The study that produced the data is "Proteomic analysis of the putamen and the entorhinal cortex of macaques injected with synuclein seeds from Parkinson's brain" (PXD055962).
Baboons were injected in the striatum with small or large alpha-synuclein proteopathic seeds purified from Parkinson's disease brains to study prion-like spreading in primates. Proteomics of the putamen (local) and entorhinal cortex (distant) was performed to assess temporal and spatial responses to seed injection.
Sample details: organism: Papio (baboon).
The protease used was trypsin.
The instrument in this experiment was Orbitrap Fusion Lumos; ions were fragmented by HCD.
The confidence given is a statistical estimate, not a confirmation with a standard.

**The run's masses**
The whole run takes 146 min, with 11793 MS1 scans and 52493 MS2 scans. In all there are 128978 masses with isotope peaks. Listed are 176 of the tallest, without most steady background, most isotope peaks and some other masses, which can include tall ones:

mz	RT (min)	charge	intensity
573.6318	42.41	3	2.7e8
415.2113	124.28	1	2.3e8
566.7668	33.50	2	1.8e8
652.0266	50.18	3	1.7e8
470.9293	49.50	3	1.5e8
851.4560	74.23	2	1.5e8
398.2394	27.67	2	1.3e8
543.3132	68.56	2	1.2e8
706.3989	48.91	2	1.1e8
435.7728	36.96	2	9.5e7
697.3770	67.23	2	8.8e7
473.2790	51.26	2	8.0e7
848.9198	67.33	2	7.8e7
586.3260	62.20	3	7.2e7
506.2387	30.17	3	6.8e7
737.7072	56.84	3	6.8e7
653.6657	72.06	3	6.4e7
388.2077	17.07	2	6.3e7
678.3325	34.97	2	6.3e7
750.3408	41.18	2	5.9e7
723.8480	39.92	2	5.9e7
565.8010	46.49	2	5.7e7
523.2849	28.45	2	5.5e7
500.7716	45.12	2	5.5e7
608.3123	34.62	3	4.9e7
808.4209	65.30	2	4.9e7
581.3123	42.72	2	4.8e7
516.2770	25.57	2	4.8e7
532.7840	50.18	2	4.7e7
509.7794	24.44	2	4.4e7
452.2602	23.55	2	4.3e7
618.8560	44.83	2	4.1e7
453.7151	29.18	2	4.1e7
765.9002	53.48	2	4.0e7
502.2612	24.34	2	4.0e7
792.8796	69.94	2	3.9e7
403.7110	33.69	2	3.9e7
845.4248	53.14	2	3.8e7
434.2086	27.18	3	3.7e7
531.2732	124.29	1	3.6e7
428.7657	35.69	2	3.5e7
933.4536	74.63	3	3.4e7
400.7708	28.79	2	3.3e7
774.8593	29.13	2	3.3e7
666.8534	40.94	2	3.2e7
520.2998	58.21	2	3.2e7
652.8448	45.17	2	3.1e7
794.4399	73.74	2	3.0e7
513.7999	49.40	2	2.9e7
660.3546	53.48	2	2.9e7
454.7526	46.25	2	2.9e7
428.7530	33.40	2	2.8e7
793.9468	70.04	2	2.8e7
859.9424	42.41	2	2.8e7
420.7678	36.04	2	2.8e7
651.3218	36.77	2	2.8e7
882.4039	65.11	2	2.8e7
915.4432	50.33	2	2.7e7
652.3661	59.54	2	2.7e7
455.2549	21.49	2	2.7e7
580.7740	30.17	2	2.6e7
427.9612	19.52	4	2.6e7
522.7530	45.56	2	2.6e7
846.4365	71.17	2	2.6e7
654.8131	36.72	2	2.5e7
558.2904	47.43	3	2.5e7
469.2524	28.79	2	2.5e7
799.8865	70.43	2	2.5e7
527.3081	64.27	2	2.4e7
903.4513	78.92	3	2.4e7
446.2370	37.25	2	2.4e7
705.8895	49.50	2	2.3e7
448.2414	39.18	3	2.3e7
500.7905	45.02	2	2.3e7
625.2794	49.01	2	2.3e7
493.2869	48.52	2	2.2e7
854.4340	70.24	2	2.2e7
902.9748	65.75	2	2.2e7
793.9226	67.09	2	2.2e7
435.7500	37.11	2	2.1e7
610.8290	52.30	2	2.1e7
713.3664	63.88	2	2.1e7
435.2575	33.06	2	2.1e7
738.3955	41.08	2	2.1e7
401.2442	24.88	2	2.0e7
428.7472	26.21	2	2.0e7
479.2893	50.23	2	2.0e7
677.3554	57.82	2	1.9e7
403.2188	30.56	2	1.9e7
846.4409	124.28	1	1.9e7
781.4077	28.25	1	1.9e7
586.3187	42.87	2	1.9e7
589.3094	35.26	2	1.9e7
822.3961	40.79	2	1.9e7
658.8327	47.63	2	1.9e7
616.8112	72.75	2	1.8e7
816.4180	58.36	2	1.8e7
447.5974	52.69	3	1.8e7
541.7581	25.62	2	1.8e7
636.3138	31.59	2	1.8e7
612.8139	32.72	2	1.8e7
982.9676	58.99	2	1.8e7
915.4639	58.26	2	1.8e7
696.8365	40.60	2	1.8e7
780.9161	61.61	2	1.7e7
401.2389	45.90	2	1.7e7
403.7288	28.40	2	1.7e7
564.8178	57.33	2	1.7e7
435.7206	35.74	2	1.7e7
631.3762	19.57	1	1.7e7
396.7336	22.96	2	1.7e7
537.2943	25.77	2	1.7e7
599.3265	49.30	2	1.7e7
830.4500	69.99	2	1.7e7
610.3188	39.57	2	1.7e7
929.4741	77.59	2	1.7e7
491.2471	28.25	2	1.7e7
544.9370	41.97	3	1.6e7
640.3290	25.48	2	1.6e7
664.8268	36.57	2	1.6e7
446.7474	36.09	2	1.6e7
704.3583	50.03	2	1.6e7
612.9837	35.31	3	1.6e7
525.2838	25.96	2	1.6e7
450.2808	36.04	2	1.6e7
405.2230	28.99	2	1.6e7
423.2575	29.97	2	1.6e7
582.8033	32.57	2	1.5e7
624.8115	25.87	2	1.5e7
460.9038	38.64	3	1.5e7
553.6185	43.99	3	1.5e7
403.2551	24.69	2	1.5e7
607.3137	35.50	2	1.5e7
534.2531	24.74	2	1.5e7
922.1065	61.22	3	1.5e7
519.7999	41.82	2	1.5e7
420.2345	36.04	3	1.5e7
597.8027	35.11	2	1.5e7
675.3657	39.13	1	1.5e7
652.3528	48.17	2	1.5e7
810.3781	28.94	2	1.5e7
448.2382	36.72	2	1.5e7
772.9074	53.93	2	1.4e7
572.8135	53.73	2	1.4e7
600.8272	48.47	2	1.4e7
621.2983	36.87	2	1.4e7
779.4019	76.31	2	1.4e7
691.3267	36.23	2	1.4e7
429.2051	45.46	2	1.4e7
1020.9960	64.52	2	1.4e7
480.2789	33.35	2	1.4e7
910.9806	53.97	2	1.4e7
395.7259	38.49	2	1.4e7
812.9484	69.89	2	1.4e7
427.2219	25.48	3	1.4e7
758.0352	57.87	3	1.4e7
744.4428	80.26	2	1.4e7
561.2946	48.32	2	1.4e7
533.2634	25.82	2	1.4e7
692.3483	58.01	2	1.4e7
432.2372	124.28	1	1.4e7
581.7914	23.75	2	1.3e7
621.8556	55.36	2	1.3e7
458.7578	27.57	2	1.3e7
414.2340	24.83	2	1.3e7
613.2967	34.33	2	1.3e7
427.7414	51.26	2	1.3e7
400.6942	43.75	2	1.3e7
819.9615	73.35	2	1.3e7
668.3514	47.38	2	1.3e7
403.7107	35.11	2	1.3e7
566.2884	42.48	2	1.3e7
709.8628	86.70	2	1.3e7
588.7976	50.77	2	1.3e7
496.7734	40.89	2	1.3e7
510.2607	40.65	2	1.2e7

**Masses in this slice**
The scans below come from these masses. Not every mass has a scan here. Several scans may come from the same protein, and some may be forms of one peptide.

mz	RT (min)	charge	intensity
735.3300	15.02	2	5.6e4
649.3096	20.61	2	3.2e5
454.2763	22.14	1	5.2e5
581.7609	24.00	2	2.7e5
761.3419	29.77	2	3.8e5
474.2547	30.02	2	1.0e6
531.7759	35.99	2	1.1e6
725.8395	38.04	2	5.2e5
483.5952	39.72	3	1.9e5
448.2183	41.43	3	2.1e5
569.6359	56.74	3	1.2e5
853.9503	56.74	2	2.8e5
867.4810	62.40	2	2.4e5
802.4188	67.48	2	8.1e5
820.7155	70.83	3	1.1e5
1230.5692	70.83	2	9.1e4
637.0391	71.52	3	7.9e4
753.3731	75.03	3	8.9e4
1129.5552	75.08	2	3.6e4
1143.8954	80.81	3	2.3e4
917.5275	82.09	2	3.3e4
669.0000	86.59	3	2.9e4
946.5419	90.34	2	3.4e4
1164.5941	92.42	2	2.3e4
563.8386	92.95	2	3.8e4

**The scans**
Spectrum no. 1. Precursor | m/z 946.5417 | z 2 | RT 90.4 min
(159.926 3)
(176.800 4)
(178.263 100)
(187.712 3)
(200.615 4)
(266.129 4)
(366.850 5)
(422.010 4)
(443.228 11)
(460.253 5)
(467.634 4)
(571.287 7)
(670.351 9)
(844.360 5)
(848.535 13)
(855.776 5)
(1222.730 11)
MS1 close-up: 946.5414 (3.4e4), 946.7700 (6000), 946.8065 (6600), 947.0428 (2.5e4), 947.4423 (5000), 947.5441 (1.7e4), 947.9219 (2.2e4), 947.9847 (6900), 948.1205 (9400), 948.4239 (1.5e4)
Hits:
  [Gln->pyro-Glu]-QAFLQVFVQPHIIQLK | probable
From: Neural cell adhesion molecule 2 (NCAM2, A0A096NAB5, Papio anubis)
What each peak is: [(848.535, "y7"), (443.228, "b4"), (1222.730, "y10"), (670.351, "b6"), (571.287, "b5"), (460.253, "internal AFLQ")]

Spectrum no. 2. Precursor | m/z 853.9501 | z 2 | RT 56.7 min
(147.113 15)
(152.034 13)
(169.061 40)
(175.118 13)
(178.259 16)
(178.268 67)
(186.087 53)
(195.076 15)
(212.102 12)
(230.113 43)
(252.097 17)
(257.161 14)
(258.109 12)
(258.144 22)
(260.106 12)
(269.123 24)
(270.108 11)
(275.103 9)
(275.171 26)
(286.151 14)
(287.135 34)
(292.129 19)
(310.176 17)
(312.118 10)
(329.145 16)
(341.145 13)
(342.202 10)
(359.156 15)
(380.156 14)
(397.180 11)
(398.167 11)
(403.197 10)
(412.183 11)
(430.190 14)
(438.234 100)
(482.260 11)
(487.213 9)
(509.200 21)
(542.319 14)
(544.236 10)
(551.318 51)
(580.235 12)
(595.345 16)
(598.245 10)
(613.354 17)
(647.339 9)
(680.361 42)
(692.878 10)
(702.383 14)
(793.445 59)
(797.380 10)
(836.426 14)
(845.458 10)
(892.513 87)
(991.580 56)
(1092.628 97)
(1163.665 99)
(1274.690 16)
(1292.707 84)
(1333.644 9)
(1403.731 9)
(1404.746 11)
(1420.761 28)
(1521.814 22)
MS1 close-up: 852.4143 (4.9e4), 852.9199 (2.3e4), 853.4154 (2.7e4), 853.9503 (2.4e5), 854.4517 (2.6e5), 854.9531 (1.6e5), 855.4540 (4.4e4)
Hits:
  GQTQEATVVLEIYQK | confident
From: Neural cell adhesion molecule 2 (NCAM2, A0A096NAB5, Papio anubis)
What each peak is: [(438.234, "y3"), (1163.665, "y10"), (1092.628, "y9"), (892.513, "y7"), (1292.707, "y11"), (793.445, "y6"), (991.580, "y8"), (186.087, "b2"), (551.318, "y4"), (230.113, "internal QT"), (680.361, "y5"), (169.061, "b2-NH3"), (287.135, "b3"), (1420.761, "y12"), (275.171, "y2"), (269.123, "b3-H2O"), (258.144, "y2-NH3"), (1521.814, "y13"), (292.129, "internal YQ"), (1274.690, "y11-H2O"), (329.145, "internal QEA"), (359.156, "internal TQE"), (147.113, "y1"), (257.161, "y2-H2O"), (430.190, "internal TQEA"), (341.145, "internal TQE-H2O"), (212.102, "internal QT-H2O"), (258.109, "internal QE"), (397.180, "b4-H2O"), (270.108, "b3-NH3"), (398.167, "b4-NH3"), (1404.746, "y12-NH3 isotope"), (598.245, "b6-NH3"), (544.236, "b5"), (342.202, "internal VLE"), (797.380, "b8-H2O"), (1403.731, "y12-NH3"), (487.213, "internal QTQE")]

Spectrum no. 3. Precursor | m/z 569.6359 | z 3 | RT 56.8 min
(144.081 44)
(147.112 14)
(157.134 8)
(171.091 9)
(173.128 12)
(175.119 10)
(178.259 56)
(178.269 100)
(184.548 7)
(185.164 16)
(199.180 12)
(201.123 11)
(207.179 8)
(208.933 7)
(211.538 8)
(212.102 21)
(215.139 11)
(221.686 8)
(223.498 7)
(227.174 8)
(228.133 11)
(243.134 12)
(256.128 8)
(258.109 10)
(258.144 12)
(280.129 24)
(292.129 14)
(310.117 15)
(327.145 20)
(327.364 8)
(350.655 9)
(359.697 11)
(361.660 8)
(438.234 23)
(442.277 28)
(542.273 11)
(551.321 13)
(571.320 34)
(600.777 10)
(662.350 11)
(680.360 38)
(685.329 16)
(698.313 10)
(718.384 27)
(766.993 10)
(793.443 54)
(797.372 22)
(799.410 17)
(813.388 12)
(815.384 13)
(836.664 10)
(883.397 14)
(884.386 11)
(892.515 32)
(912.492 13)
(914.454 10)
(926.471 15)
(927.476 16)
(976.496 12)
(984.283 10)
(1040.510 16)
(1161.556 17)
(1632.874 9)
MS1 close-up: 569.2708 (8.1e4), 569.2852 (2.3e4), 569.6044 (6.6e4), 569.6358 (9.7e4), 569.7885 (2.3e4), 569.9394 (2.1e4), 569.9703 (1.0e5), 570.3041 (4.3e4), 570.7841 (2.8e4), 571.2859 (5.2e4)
Same neutral mass as scan 2, at another charge and at about the same time. Recurring here: that scan's y1, y3, y4, y5, y6 and y7.
Hits:
  GQTQEATVVLEIYQK | probable
From: Neural cell adhesion molecule 2 (NCAM2, A0A096NAB5, Papio anubis)
What each peak is: [(793.443, "y6"), (680.360, "y5"), (892.515, "y7"), (438.234, "y3"), (797.372, "b8-H2O"), (147.112, "y1"), (815.384, "b8"), (551.321, "y4"), (258.144, "y2-NH3"), (662.350, "y5-H2O"), (698.313, "b7-H2O"), (914.454, "b9")]

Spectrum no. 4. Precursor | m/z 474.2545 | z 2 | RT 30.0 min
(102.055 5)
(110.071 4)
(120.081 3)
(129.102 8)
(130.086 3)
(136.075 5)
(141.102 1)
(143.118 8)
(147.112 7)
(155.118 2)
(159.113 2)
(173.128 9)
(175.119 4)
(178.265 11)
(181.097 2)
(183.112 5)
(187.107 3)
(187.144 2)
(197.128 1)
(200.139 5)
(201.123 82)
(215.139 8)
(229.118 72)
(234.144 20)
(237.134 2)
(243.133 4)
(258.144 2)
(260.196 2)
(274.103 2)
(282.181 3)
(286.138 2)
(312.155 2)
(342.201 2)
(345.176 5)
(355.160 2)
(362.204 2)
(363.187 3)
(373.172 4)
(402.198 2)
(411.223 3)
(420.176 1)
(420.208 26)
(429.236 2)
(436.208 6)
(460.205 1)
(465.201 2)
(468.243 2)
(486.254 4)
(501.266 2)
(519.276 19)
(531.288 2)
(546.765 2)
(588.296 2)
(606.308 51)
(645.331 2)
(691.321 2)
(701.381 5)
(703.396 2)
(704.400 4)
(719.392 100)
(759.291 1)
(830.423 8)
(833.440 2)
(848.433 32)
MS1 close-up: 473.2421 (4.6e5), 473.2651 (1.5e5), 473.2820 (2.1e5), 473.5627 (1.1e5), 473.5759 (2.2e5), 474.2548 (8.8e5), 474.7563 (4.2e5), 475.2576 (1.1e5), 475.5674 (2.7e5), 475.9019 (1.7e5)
Hits:
  VELSVGESK | confident
From: Neural cell adhesion molecule 2 (NCAM2, A0A096NAB5, Papio anubis)
What each peak is: [(719.392, "y7"), (201.123, "a2"), (229.118, "b2"), (606.308, "y6"), (848.433, "y8"), (420.208, "y4"), (234.144, "y2"), (519.276, "y5"), (129.102, "y1-H2O"), (830.423, "y8-H2O"), (215.139, "internal EL-CO"), (147.112, "y1"), (102.055, "Imm-E"), (345.176, "y3-H2O"), (701.381, "y7-H2O"), (373.172, "internal SVGE"), (243.133, "internal EL"), (363.187, "y3"), (130.086, "y1-NH3"), (187.107, "internal SV"), (411.223, "b4-H2O"), (588.296, "y6-H2O"), (286.138, "internal VGE"), (274.103, "internal GES"), (402.198, "y4-H2O"), (159.113, "internal SV-CO"), (342.201, "b3"), (429.236, "b4"), (501.266, "y5-H2O")]

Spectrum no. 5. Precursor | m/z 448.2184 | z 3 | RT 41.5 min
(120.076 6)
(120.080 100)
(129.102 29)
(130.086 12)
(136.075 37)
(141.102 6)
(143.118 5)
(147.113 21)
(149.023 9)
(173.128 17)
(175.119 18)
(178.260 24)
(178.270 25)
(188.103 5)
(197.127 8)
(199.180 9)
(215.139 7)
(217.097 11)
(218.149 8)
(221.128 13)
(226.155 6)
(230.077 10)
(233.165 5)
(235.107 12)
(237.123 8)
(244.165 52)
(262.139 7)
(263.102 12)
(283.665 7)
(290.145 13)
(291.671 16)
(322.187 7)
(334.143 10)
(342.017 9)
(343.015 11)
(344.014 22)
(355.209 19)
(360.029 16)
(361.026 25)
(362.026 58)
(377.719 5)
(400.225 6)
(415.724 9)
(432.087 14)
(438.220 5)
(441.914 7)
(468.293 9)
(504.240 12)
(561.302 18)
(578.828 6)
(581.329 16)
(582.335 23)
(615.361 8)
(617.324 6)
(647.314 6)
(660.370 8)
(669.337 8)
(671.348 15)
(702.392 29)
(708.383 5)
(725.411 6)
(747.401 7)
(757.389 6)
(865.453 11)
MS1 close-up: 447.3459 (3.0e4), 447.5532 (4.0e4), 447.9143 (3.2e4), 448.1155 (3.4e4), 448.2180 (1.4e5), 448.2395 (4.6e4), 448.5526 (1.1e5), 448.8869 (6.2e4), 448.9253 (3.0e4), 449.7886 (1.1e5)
Hits:
  FDNTYSFIHAK | confident
From: SEC14 like lipid binding 2 (SEC14L2, A0A8I5NNI2, Papio anubis)
What each peak is: [(120.080, "Imm-F"), (136.075, "Imm-Y"), (702.392, "y6"), (129.102, "y1-H2O"), (147.113, "y1"), (355.209, "y3"), (263.102, "b2"), (235.107, "a2"), (130.086, "y1-NH3"), (865.453, "y7"), (468.293, "y4"), (615.361, "y5"), (218.149, "y2"), (322.187, "internal IHA")]

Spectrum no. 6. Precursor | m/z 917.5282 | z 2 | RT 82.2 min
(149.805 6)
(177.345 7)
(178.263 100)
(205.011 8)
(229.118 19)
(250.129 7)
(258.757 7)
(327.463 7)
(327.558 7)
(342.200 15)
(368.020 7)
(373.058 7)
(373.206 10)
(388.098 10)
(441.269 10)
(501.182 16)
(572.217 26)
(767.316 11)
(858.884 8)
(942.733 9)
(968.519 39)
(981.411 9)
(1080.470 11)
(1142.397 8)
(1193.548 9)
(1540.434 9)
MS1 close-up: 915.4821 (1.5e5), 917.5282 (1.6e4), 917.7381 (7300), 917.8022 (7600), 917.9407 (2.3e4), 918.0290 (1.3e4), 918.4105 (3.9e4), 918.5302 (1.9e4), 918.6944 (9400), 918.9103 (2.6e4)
Hits:
  DIIVIVNVPPAISMPQK | probable
From: Neural cell adhesion molecule 2 (NCAM2, A0A096NAB5, Papio anubis)
What each peak is: [(968.519, "y9"), (229.118, "b2"), (342.200, "b3"), (441.269, "b4")]

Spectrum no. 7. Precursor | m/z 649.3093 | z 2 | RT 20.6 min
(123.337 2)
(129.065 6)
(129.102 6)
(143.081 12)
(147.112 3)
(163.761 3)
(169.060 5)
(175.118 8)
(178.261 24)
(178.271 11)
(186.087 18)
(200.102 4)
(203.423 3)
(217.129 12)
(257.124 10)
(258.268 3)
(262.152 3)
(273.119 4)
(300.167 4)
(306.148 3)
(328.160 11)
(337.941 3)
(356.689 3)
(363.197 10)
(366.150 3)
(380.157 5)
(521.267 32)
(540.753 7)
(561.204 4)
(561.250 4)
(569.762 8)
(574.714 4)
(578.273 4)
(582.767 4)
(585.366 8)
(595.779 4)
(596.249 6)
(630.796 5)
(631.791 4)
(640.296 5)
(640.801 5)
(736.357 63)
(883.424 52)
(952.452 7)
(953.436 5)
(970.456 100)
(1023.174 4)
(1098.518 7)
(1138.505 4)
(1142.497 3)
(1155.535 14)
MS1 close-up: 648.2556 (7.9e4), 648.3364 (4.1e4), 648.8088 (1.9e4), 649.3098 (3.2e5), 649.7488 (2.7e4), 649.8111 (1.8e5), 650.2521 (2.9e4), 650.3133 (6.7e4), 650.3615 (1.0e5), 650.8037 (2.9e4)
Hits:
  AAGQSFSQGTTSR | confident
From: Catenin delta 2 (CTNND2, A0A096NEE3, Papio anubis)
What each peak is: [(970.456, "y9"), (736.357, "y7"), (883.424, "y8"), (521.267, "y5"), (186.087, "internal GQ"), (1155.535, "y11"), (143.081, "b2"), (328.160, "b4"), (257.124, "internal AGQ"), (363.197, "y3"), (569.762, "y11-NH3²⁺"), (175.118, "y1"), (952.452, "y9-H2O"), (1098.518, "y10"), (540.753, "y10-H2O²⁺"), (129.065, "internal AG"), (640.801, "parent-NH3²⁺"), (953.436, "y9-NH3"), (300.167, "a4"), (273.119, "internal GQS"), (200.102, "b3"), (1138.505, "y11-NH3"), (578.273, "y11²⁺"), (262.152, "y2")]

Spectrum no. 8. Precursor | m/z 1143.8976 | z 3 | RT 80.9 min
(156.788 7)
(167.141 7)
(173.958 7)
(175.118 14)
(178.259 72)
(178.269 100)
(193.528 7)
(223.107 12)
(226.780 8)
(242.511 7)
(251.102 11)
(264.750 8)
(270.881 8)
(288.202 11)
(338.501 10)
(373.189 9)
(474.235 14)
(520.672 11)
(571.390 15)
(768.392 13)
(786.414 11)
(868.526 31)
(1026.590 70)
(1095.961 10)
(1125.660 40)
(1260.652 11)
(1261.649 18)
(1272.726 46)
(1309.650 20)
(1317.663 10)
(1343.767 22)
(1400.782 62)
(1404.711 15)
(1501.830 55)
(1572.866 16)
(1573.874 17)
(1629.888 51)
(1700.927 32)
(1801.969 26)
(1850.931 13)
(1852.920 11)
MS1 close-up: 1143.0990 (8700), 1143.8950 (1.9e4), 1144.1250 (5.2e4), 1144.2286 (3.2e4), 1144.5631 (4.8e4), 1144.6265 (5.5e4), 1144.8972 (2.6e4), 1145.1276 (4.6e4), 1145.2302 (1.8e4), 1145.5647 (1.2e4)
Hits: no peptide assigned

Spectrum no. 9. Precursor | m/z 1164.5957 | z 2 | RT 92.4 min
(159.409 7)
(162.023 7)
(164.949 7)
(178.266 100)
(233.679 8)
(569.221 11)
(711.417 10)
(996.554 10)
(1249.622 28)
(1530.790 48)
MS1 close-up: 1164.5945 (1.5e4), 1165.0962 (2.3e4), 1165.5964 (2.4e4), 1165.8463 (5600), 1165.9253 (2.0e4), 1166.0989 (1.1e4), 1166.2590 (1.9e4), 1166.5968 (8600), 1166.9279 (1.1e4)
Hits:
  ENVQDVLPALPNPDDYFLLR | possible
From: SEC14 like lipid binding 2 (SEC14L2, A0A8I5NNI2, Papio anubis), if the peptide is right
What each peak is: [(1530.790, "y13"), (1249.622, "y10"), (569.221, "b5-NH3"), (711.417, "y5")]

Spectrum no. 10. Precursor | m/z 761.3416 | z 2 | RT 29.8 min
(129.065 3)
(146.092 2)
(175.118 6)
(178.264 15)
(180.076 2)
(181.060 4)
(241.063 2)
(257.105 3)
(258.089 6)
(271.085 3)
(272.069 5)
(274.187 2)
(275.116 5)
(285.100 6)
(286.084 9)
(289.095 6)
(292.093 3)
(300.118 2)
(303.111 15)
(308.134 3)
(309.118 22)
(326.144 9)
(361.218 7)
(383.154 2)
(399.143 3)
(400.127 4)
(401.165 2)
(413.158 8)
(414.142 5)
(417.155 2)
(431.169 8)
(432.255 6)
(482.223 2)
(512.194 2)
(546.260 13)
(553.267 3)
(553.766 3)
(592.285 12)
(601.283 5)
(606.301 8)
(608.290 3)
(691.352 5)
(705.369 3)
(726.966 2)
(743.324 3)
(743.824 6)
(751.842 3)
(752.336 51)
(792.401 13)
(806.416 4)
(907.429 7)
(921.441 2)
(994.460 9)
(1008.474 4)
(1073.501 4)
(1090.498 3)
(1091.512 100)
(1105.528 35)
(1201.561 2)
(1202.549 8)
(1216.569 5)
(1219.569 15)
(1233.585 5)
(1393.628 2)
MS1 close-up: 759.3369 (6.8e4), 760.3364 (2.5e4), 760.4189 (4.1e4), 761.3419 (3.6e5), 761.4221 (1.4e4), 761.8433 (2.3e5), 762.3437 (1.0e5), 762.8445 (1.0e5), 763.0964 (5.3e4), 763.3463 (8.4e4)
Hits:
  QC[Propionamide]QPSDTVC[Carbamidomethyl]ASVR | probable
From: Lymphocyte antigen 6H (LY6H, A0A2I3LZX1, Papio anubis)
What each peak is: [(1091.512, "y10"), (752.336, "parent-H2O²⁺"), (1219.569, "y11"), (303.111, "b2"), (546.260, "y10²⁺"), (792.401, "y7"), (592.285, "y5"), (994.460, "y9"), (286.084, "b2-NH3"), (413.158, "b3-H2O"), (431.169, "b3"), (1202.549, "y11-NH3"), (907.429, "y8"), (361.218, "y3"), (175.118, "y1"), (432.255, "y4"), (285.100, "b2-H2O"), (414.142, "b3-NH3"), (275.116, "a2"), (691.352, "y6"), (601.283, "y11-H2O²⁺"), (1073.501, "y10-H2O"), (1201.561, "y11-H2O"), (1393.628, "y12"), (274.187, "y2"), (300.118, "internal PSD"), (401.165, "internal PSDT")]

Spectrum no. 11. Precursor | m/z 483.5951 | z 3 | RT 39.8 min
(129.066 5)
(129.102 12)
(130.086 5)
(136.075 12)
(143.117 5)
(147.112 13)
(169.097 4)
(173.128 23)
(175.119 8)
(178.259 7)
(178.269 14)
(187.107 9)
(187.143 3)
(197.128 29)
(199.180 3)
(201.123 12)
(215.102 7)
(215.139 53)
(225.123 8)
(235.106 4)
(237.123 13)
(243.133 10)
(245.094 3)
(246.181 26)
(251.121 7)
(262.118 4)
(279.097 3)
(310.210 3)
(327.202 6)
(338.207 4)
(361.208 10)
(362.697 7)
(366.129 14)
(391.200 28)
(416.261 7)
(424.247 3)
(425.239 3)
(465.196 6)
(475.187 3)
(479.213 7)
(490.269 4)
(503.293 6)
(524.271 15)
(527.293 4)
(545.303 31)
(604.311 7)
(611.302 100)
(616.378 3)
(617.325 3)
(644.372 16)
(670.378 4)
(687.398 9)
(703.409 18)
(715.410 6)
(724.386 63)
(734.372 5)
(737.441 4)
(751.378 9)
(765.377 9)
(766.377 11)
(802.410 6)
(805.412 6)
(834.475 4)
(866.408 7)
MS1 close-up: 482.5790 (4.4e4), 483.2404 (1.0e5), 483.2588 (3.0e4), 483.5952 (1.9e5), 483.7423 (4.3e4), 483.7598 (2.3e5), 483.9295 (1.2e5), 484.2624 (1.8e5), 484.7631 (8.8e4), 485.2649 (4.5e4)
Hits:
  LKEYEAAVEQLR | probable
From: ATPase family AAA domain containing 3A (ATAD3A, A0A096MQ28, Papio anubis)
What each peak is: [(545.303, "y4"), (644.372, "y5"), (136.075, "Imm-Y"), (175.119, "y1"), (416.261, "y3"), (715.410, "y6"), (805.412, "b7"), (734.372, "b6"), (527.293, "y4-H2O")]
Likely interfering peptide: VDFNVPM[Oxidation]K (2+, m/z 483.24): y1 147.112, b2 215.102, y3 391.200, y4 490.269, y5 604.311, y6 751.378, y7 866.408

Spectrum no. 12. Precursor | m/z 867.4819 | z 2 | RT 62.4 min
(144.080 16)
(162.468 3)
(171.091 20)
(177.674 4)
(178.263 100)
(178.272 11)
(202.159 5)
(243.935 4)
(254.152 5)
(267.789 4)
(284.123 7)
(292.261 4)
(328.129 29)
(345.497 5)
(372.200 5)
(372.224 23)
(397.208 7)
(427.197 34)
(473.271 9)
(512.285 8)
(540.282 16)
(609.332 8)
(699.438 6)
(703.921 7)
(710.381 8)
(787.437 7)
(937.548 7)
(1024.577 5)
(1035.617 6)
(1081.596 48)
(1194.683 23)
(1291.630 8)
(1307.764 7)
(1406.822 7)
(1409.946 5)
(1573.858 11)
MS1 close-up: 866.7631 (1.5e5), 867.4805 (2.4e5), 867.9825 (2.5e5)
Hits: unassigned

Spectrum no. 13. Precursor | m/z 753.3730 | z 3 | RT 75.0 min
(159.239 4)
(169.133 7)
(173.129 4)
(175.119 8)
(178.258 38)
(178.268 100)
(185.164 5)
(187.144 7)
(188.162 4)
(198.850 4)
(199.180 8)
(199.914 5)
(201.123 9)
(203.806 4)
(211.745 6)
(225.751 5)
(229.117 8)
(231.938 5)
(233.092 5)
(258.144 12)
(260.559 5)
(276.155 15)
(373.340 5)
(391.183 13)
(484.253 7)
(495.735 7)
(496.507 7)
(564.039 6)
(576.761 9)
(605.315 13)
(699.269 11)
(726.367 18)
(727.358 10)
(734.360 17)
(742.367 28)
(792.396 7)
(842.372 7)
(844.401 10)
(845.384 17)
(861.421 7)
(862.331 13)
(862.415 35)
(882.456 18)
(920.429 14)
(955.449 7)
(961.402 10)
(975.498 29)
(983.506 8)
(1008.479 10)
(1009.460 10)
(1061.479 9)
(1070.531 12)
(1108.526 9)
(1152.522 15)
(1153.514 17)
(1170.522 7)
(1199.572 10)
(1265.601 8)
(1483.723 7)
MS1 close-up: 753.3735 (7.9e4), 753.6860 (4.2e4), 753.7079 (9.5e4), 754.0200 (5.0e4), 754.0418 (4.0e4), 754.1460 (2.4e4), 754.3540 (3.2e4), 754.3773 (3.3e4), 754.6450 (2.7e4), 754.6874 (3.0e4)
Hits:
  IGITNYEEYSLIQETIDEK | probable
From: Talin 2 (A0A096NM98, Papio anubis)
What each peak is: [(862.415, "y7"), (975.498, "y8"), (1153.514, "b10-NH3"), (734.360, "y6"), (845.384, "y7-NH3"), (1152.522, "b10-H2O"), (276.155, "y2"), (920.429, "b8"), (605.315, "y5"), (391.183, "y3"), (258.144, "y2-H2O"), (844.401, "y7-H2O"), (1265.601, "b11-H2O"), (1170.522, "b10")]

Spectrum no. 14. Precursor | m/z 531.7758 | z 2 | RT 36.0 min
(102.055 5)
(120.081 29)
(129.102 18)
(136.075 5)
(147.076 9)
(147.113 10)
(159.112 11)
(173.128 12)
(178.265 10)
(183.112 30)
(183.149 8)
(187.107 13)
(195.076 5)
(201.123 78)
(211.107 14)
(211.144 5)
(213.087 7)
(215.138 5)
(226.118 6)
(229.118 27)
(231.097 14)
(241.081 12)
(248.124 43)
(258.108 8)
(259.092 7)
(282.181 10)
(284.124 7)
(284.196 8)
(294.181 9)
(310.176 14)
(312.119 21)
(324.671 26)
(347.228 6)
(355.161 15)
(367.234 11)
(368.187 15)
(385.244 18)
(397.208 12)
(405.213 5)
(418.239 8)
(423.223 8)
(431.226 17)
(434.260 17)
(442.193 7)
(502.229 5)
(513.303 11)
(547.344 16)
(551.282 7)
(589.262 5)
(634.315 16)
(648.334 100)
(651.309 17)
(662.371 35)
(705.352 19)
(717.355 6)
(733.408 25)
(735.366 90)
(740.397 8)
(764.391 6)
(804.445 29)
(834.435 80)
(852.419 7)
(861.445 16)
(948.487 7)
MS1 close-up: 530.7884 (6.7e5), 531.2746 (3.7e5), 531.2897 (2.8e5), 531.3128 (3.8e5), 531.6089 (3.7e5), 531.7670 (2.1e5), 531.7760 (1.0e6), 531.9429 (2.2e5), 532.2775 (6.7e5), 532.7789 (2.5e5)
Hits:
  EVVSPQEFK | confident
From: Neural cell adhesion molecule 2 (NCAM2, A0A096NAB5, Papio anubis)
What each peak is: [(648.334, "y5"), (735.366, "y6"), (834.435, "y7"), (201.123, "a2"), (120.081, "Imm-F"), (229.118, "b2"), (324.671, "y5²⁺"), (129.102, "y1-H2O"), (368.187, "y6²⁺"), (355.161, "internal PQE"), (211.107, "b2-H2O"), (310.176, "b3-H2O"), (187.107, "internal VS"), (397.208, "b4-H2O"), (159.112, "internal VS-CO"), (147.113, "y1"), (294.181, "y2"), (423.223, "y3"), (258.108, "internal QE"), (442.193, "internal SPQE"), (551.282, "y4"), (226.118, "internal PQ"), (717.355, "y6-H2O"), (102.055, "a1"), (405.213, "y3-H2O"), (502.229, "internal PQEF")]
Likely interfering peptide: EEAADLSSLK (2+, m/z 531.77): b2 259.092, y3 347.228, y4 434.260, y5 547.344, y6 662.371, y7 733.408, y8 804.445

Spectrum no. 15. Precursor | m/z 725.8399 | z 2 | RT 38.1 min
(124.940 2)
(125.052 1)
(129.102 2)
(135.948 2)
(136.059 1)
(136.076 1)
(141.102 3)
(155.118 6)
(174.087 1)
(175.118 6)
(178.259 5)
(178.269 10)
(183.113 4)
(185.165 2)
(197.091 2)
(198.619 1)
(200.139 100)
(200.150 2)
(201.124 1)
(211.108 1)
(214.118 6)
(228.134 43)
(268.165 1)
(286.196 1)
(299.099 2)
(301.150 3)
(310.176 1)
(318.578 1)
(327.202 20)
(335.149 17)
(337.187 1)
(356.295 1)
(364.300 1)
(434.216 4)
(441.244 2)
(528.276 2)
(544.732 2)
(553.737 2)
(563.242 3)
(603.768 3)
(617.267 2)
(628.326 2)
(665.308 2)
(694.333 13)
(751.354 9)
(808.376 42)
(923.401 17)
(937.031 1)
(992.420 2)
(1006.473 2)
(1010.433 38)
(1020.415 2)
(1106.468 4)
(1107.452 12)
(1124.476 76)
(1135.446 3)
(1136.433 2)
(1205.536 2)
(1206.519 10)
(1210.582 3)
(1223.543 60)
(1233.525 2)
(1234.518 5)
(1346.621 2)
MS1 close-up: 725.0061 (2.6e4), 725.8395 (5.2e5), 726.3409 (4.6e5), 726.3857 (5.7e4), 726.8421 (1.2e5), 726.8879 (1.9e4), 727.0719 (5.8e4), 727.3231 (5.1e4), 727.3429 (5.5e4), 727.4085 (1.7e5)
Hits:
  NIVNSDGGPYVC[Carbamidomethyl]R | confident
From: Neural cell adhesion molecule 2 (NCAM2, A0A096NAB5, Papio anubis)
What each peak is: [(200.139, "a2"), (1124.476, "y10"), (1223.543, "y11"), (228.134, "b2"), (808.376, "y7"), (1010.433, "y9"), (327.202, "b3"), (335.149, "y2"), (923.401, "y8"), (694.333, "y5"), (1107.452, "y10-NH3"), (1206.519, "y11-NH3"), (751.354, "y6"), (214.118, "internal VN"), (175.118, "y1"), (434.216, "y3"), (1106.468, "y10-H2O"), (301.150, "internal VNS"), (603.768, "y11-NH3²⁺"), (992.420, "y9-H2O"), (553.737, "y10-H2O²⁺"), (441.244, "b4"), (1205.536, "y11-H2O"), (528.276, "b5"), (310.176, "b3-NH3"), (211.108, "b2-NH3"), (136.076, "Imm-Y")]

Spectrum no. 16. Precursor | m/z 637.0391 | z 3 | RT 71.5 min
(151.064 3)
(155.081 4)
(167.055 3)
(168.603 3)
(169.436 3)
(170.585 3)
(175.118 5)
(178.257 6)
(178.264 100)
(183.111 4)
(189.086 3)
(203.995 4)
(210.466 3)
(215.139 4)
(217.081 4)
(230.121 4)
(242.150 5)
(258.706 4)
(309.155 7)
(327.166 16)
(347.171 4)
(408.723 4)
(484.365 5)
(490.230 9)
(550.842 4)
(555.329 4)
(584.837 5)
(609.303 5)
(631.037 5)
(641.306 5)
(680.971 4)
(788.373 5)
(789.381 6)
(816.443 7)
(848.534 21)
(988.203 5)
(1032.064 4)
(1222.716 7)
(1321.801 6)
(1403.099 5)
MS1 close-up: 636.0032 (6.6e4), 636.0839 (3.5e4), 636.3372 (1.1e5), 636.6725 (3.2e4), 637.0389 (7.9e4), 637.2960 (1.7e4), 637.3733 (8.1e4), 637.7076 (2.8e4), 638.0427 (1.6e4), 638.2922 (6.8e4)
Hits:
  QAFLQVFVQPHIIQLK | probable
From: Neural cell adhesion molecule 2 (NCAM2, A0A096NAB5, Papio anubis)
What each peak is: [(848.534, "y7"), (816.443, "b7-H2O"), (1222.716, "y10"), (1321.801, "y11"), (631.037, "parent-H2O³⁺"), (347.171, "b3")]

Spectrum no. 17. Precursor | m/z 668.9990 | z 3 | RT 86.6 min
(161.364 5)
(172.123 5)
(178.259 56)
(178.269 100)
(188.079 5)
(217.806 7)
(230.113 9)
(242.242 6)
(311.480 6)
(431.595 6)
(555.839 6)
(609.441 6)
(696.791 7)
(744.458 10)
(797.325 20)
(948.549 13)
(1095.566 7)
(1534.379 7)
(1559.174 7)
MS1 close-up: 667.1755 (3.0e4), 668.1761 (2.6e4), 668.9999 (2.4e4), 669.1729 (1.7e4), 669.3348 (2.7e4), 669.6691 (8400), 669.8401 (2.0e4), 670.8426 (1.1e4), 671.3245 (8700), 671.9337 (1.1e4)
Hits:
  HFFSDYLM[Oxidation]GFINSGILK | probable
From: Lymphocyte antigen 6H (LY6H, A0A2I3LZX1, Papio anubis)
What each peak is: [(797.325, "b6"), (948.549, "y9"), (744.458, "y7"), (1095.566, "y10")]

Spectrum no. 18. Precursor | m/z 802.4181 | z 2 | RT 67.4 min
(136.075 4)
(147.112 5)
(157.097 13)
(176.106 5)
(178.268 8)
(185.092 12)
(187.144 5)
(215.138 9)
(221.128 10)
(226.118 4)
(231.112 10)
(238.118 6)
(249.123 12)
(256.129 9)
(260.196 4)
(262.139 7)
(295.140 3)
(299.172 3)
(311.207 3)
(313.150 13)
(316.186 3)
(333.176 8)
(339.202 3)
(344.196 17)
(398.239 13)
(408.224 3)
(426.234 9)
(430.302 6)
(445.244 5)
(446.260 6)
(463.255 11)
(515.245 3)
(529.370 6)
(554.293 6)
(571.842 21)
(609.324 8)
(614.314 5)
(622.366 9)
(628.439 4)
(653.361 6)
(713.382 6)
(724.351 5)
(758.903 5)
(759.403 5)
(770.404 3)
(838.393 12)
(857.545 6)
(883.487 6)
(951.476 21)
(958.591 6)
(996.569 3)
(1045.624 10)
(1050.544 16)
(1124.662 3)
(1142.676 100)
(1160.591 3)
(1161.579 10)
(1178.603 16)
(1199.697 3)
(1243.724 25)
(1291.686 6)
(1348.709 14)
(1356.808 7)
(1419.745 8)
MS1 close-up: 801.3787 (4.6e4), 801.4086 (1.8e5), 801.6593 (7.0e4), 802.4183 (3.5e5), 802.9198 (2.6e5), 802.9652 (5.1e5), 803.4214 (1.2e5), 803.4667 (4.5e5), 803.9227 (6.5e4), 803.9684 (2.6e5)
Hits:
  SPAGLQVLNDYLADK | confident
From: Elongation factor 1-beta (EEF1B2, A0A096MTA1, Papio anubis)
What each peak is: [(951.476, "y8"), (1050.544, "y9"), (1178.603, "y10"), (1348.709, "y12"), (157.097, "a2"), (313.150, "b4"), (398.239, "a5"), (838.393, "y7"), (185.092, "b2"), (1161.579, "y10-NH3"), (256.129, "b3"), (426.234, "b5"), (333.176, "y3"), (1419.745, "y13"), (609.324, "y5"), (262.139, "y2"), (554.293, "b6"), (653.361, "b7"), (1291.686, "y11"), (238.118, "b3-H2O"), (446.260, "y4"), (759.403, "y14²⁺ isotope"), (724.351, "y6"), (758.903, "y14²⁺"), (147.112, "y1"), (226.118, "internal PAG"), (136.075, "Imm-Y"), (339.202, "internal PAGL"), (1160.591, "y10-H2O"), (408.224, "b5-H2O"), (299.172, "internal GLQ"), (295.140, "b4-H2O")]
Likely interfering peptide: FTITPSTTQVVGILK (2+, m/z 802.97): b2 249.123, y2 260.196, y4 430.302, b4 463.255, y5 529.370, y6 628.439, y8 857.545, y9 958.591, y10 1045.624, y11 1142.676, y12 1243.724, y13 1356.808

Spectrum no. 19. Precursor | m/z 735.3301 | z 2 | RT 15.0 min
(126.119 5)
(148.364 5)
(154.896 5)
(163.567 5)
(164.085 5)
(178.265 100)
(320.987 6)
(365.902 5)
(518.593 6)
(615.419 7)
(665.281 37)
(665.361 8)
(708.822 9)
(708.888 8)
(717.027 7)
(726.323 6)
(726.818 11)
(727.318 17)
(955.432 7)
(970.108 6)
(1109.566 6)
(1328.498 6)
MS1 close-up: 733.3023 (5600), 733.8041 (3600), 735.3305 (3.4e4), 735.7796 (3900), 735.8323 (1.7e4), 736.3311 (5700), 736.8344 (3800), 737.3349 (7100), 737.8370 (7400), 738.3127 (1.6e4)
Hits:
  NRDEQESAMHPR | possible
From: Drebrin-like protein (DBNL, A0A2I3M4Z2, Papio anubis), if the peptide is right
What each peak is: [(727.318, "parent-NH3²⁺ isotope"), (726.818, "parent-NH3²⁺"), (955.432, "y8"), (726.323, "parent-H2O²⁺")]

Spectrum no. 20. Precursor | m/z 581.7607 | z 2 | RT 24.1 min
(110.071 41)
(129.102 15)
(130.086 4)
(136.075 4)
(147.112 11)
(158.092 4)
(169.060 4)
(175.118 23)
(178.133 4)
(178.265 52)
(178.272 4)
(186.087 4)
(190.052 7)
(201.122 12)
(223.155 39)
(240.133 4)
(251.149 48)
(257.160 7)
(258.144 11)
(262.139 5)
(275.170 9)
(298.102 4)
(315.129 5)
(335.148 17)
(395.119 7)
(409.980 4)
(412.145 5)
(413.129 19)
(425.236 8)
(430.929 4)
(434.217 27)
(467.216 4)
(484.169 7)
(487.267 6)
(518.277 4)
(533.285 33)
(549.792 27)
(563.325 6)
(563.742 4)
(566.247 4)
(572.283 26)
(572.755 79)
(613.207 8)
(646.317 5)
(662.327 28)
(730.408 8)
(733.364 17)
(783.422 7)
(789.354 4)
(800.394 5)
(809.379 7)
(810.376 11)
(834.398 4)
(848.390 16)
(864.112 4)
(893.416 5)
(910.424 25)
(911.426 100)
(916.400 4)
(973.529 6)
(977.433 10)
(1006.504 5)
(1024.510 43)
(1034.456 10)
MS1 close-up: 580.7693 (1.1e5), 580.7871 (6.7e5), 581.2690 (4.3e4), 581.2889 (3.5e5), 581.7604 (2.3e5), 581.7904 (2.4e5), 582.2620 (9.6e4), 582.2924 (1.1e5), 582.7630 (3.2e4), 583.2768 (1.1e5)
Hits:
  QGEDAEVVC[Carbamidomethyl]R | confident
From: Neural cell adhesion molecule 2 (NCAM2, A0A096NAB5, Papio anubis)
What each peak is: [(572.755, "parent-H2O²⁺"), (533.285, "y4"), (662.327, "y5"), (434.217, "y3"), (175.118, "y1"), (413.129, "b4-NH3"), (335.148, "y2"), (733.364, "y6"), (848.390, "y7"), (1034.456, "y9"), (977.433, "y8"), (613.207, "b6-NH3"), (484.169, "b5-NH3"), (412.145, "b4-H2O"), (315.129, "b3"), (298.102, "b3-NH3"), (169.060, "b2-NH3"), (186.087, "b2"), (158.092, "a2")]

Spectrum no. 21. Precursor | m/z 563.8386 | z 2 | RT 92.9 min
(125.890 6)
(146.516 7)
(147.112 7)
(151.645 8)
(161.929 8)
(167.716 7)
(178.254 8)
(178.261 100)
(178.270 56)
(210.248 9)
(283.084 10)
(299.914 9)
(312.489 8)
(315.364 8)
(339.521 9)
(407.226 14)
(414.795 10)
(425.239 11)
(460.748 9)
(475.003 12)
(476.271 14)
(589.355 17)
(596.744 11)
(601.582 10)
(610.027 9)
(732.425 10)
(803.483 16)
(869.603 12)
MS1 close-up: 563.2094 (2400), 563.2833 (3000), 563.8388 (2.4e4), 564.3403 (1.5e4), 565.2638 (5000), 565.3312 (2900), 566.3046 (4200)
Hits:
  [Gln->pyro-Glu]-QVITLLSELK | confident
From: Acetyl-CoA acyltransferase 1 (ACAA1, A0A096NFA1, Papio anubis)
What each peak is: [(589.355, "y5"), (803.483, "y7"), (476.271, "y4"), (407.226, "b4-H2O"), (425.239, "b4"), (147.112, "y1")]

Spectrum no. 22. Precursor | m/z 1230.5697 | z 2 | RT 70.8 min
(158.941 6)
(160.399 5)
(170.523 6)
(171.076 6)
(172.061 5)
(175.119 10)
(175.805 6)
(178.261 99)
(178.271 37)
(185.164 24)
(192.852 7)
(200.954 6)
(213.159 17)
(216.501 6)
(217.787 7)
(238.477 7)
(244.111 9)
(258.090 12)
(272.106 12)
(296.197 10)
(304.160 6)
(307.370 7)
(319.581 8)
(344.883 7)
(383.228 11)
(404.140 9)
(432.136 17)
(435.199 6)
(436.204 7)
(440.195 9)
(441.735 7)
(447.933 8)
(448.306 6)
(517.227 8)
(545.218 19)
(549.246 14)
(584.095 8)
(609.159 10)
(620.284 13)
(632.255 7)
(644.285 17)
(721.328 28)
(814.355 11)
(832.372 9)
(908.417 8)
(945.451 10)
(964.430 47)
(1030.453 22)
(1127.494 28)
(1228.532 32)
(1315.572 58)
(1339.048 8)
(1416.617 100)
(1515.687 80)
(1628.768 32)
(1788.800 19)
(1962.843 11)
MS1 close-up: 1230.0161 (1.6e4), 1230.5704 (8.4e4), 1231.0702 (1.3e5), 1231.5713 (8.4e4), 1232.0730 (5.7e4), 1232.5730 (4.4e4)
Hits:
  LVTSPC[Propionamide]C[Carbamidomethyl]IVTSTYGWTANMER | probable
From: Heat shock protein 90 alpha family class A member 1 (HSP90AA1, A0A096NJT7, Papio anubis)
What each peak is: [(1416.617, "y12"), (1515.687, "y13"), (1315.572, "y11"), (964.430, "y8"), (1628.768, "y14"), (1228.532, "y10"), (1127.494, "y9"), (721.328, "y6"), (185.164, "a2"), (1030.453, "y17²⁺"), (1788.800, "y15"), (545.218, "internal PC[Propionamide]C[Carbamidomethyl]I"), (213.159, "b2"), (432.136, "internal PC[Propionamide]C[Carbamidomethyl]"), (644.285, "internal PC[Propionamide]C[Carbamidomethyl]IV"), (549.246, "y4"), (620.284, "y5"), (272.106, "internal PC[Propionamide]"), (1962.843, "y16"), (814.355, "b7-H2O"), (383.228, "b4-H2O"), (175.119, "y1"), (945.451, "b8"), (296.197, "b3-H2O"), (832.372, "b7"), (244.111, "internal PC[Propionamide]-CO"), (304.160, "y2"), (435.199, "y3")]

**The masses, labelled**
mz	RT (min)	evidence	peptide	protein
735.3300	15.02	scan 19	NRDEQESAMHPR (uncertain)	DBNL, if the peptide is right
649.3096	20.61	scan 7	AAGQSFSQGTTSR	CTNND2
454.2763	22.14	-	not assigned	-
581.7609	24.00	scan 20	QGEDAEVVC[Carbamidomethyl]R	NCAM2
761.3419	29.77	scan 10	QC[Propionamide]QPSDTVC[Carbamidomethyl]ASVR	LY6H
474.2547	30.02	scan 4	VELSVGESK	NCAM2
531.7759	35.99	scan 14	EVVSPQEFK	NCAM2
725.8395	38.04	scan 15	NIVNSDGGPYVC[Carbamidomethyl]R	NCAM2
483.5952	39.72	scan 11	LKEYEAAVEQLR	ATAD3A
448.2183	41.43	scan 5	FDNTYSFIHAK	SEC14L2
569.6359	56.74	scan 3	GQTQEATVVLEIYQK	NCAM2
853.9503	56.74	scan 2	GQTQEATVVLEIYQK	NCAM2
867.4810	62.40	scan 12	not assigned	-
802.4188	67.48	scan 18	SPAGLQVLNDYLADK	EEF1B2
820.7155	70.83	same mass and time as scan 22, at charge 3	LVTSPC[Propionamide]C[Carbamidomethyl]IVTSTYGWTANMER	HSP90AA1
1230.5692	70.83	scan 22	LVTSPC[Propionamide]C[Carbamidomethyl]IVTSTYGWTANMER	HSP90AA1
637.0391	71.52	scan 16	QAFLQVFVQPHIIQLK	NCAM2
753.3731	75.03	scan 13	IGITNYEEYSLIQETIDEK	Talin 2 (A0A096NM98)
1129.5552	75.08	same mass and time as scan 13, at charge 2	IGITNYEEYSLIQETIDEK	Talin 2 (A0A096NM98)
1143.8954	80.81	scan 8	not assigned	-
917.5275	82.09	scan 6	DIIVIVNVPPAISMPQK	NCAM2
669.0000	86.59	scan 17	HFFSDYLM[Oxidation]GFINSGILK	LY6H
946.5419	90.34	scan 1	[Gln->pyro-Glu]-QAFLQVFVQPHIIQLK	NCAM2
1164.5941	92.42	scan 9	ENVQDVLPALPNPDDYFLLR (uncertain)	SEC14L2, if the peptide is right
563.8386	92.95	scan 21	[Gln->pyro-Glu]-QVITLLSELK	ACAA1

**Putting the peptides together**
- Scans 1, 2, 3, 4, 6, 14, 15, 16 and 20: 7 peptides of Neural cell adhesion molecule 2 (NCAM2, A0A096NAB5, Papio anubis). These scans cover residues 30-38, 100-114, 119-137, 200-216, 270-282 and 293-308 of its 837 residues.
- Scans 10 and 17: 2 peptides of Lymphocyte antigen 6H (LY6H, A0A2I3LZX1, Papio anubis). These scans cover residues 65-77 and 104-120 of its 161 residues.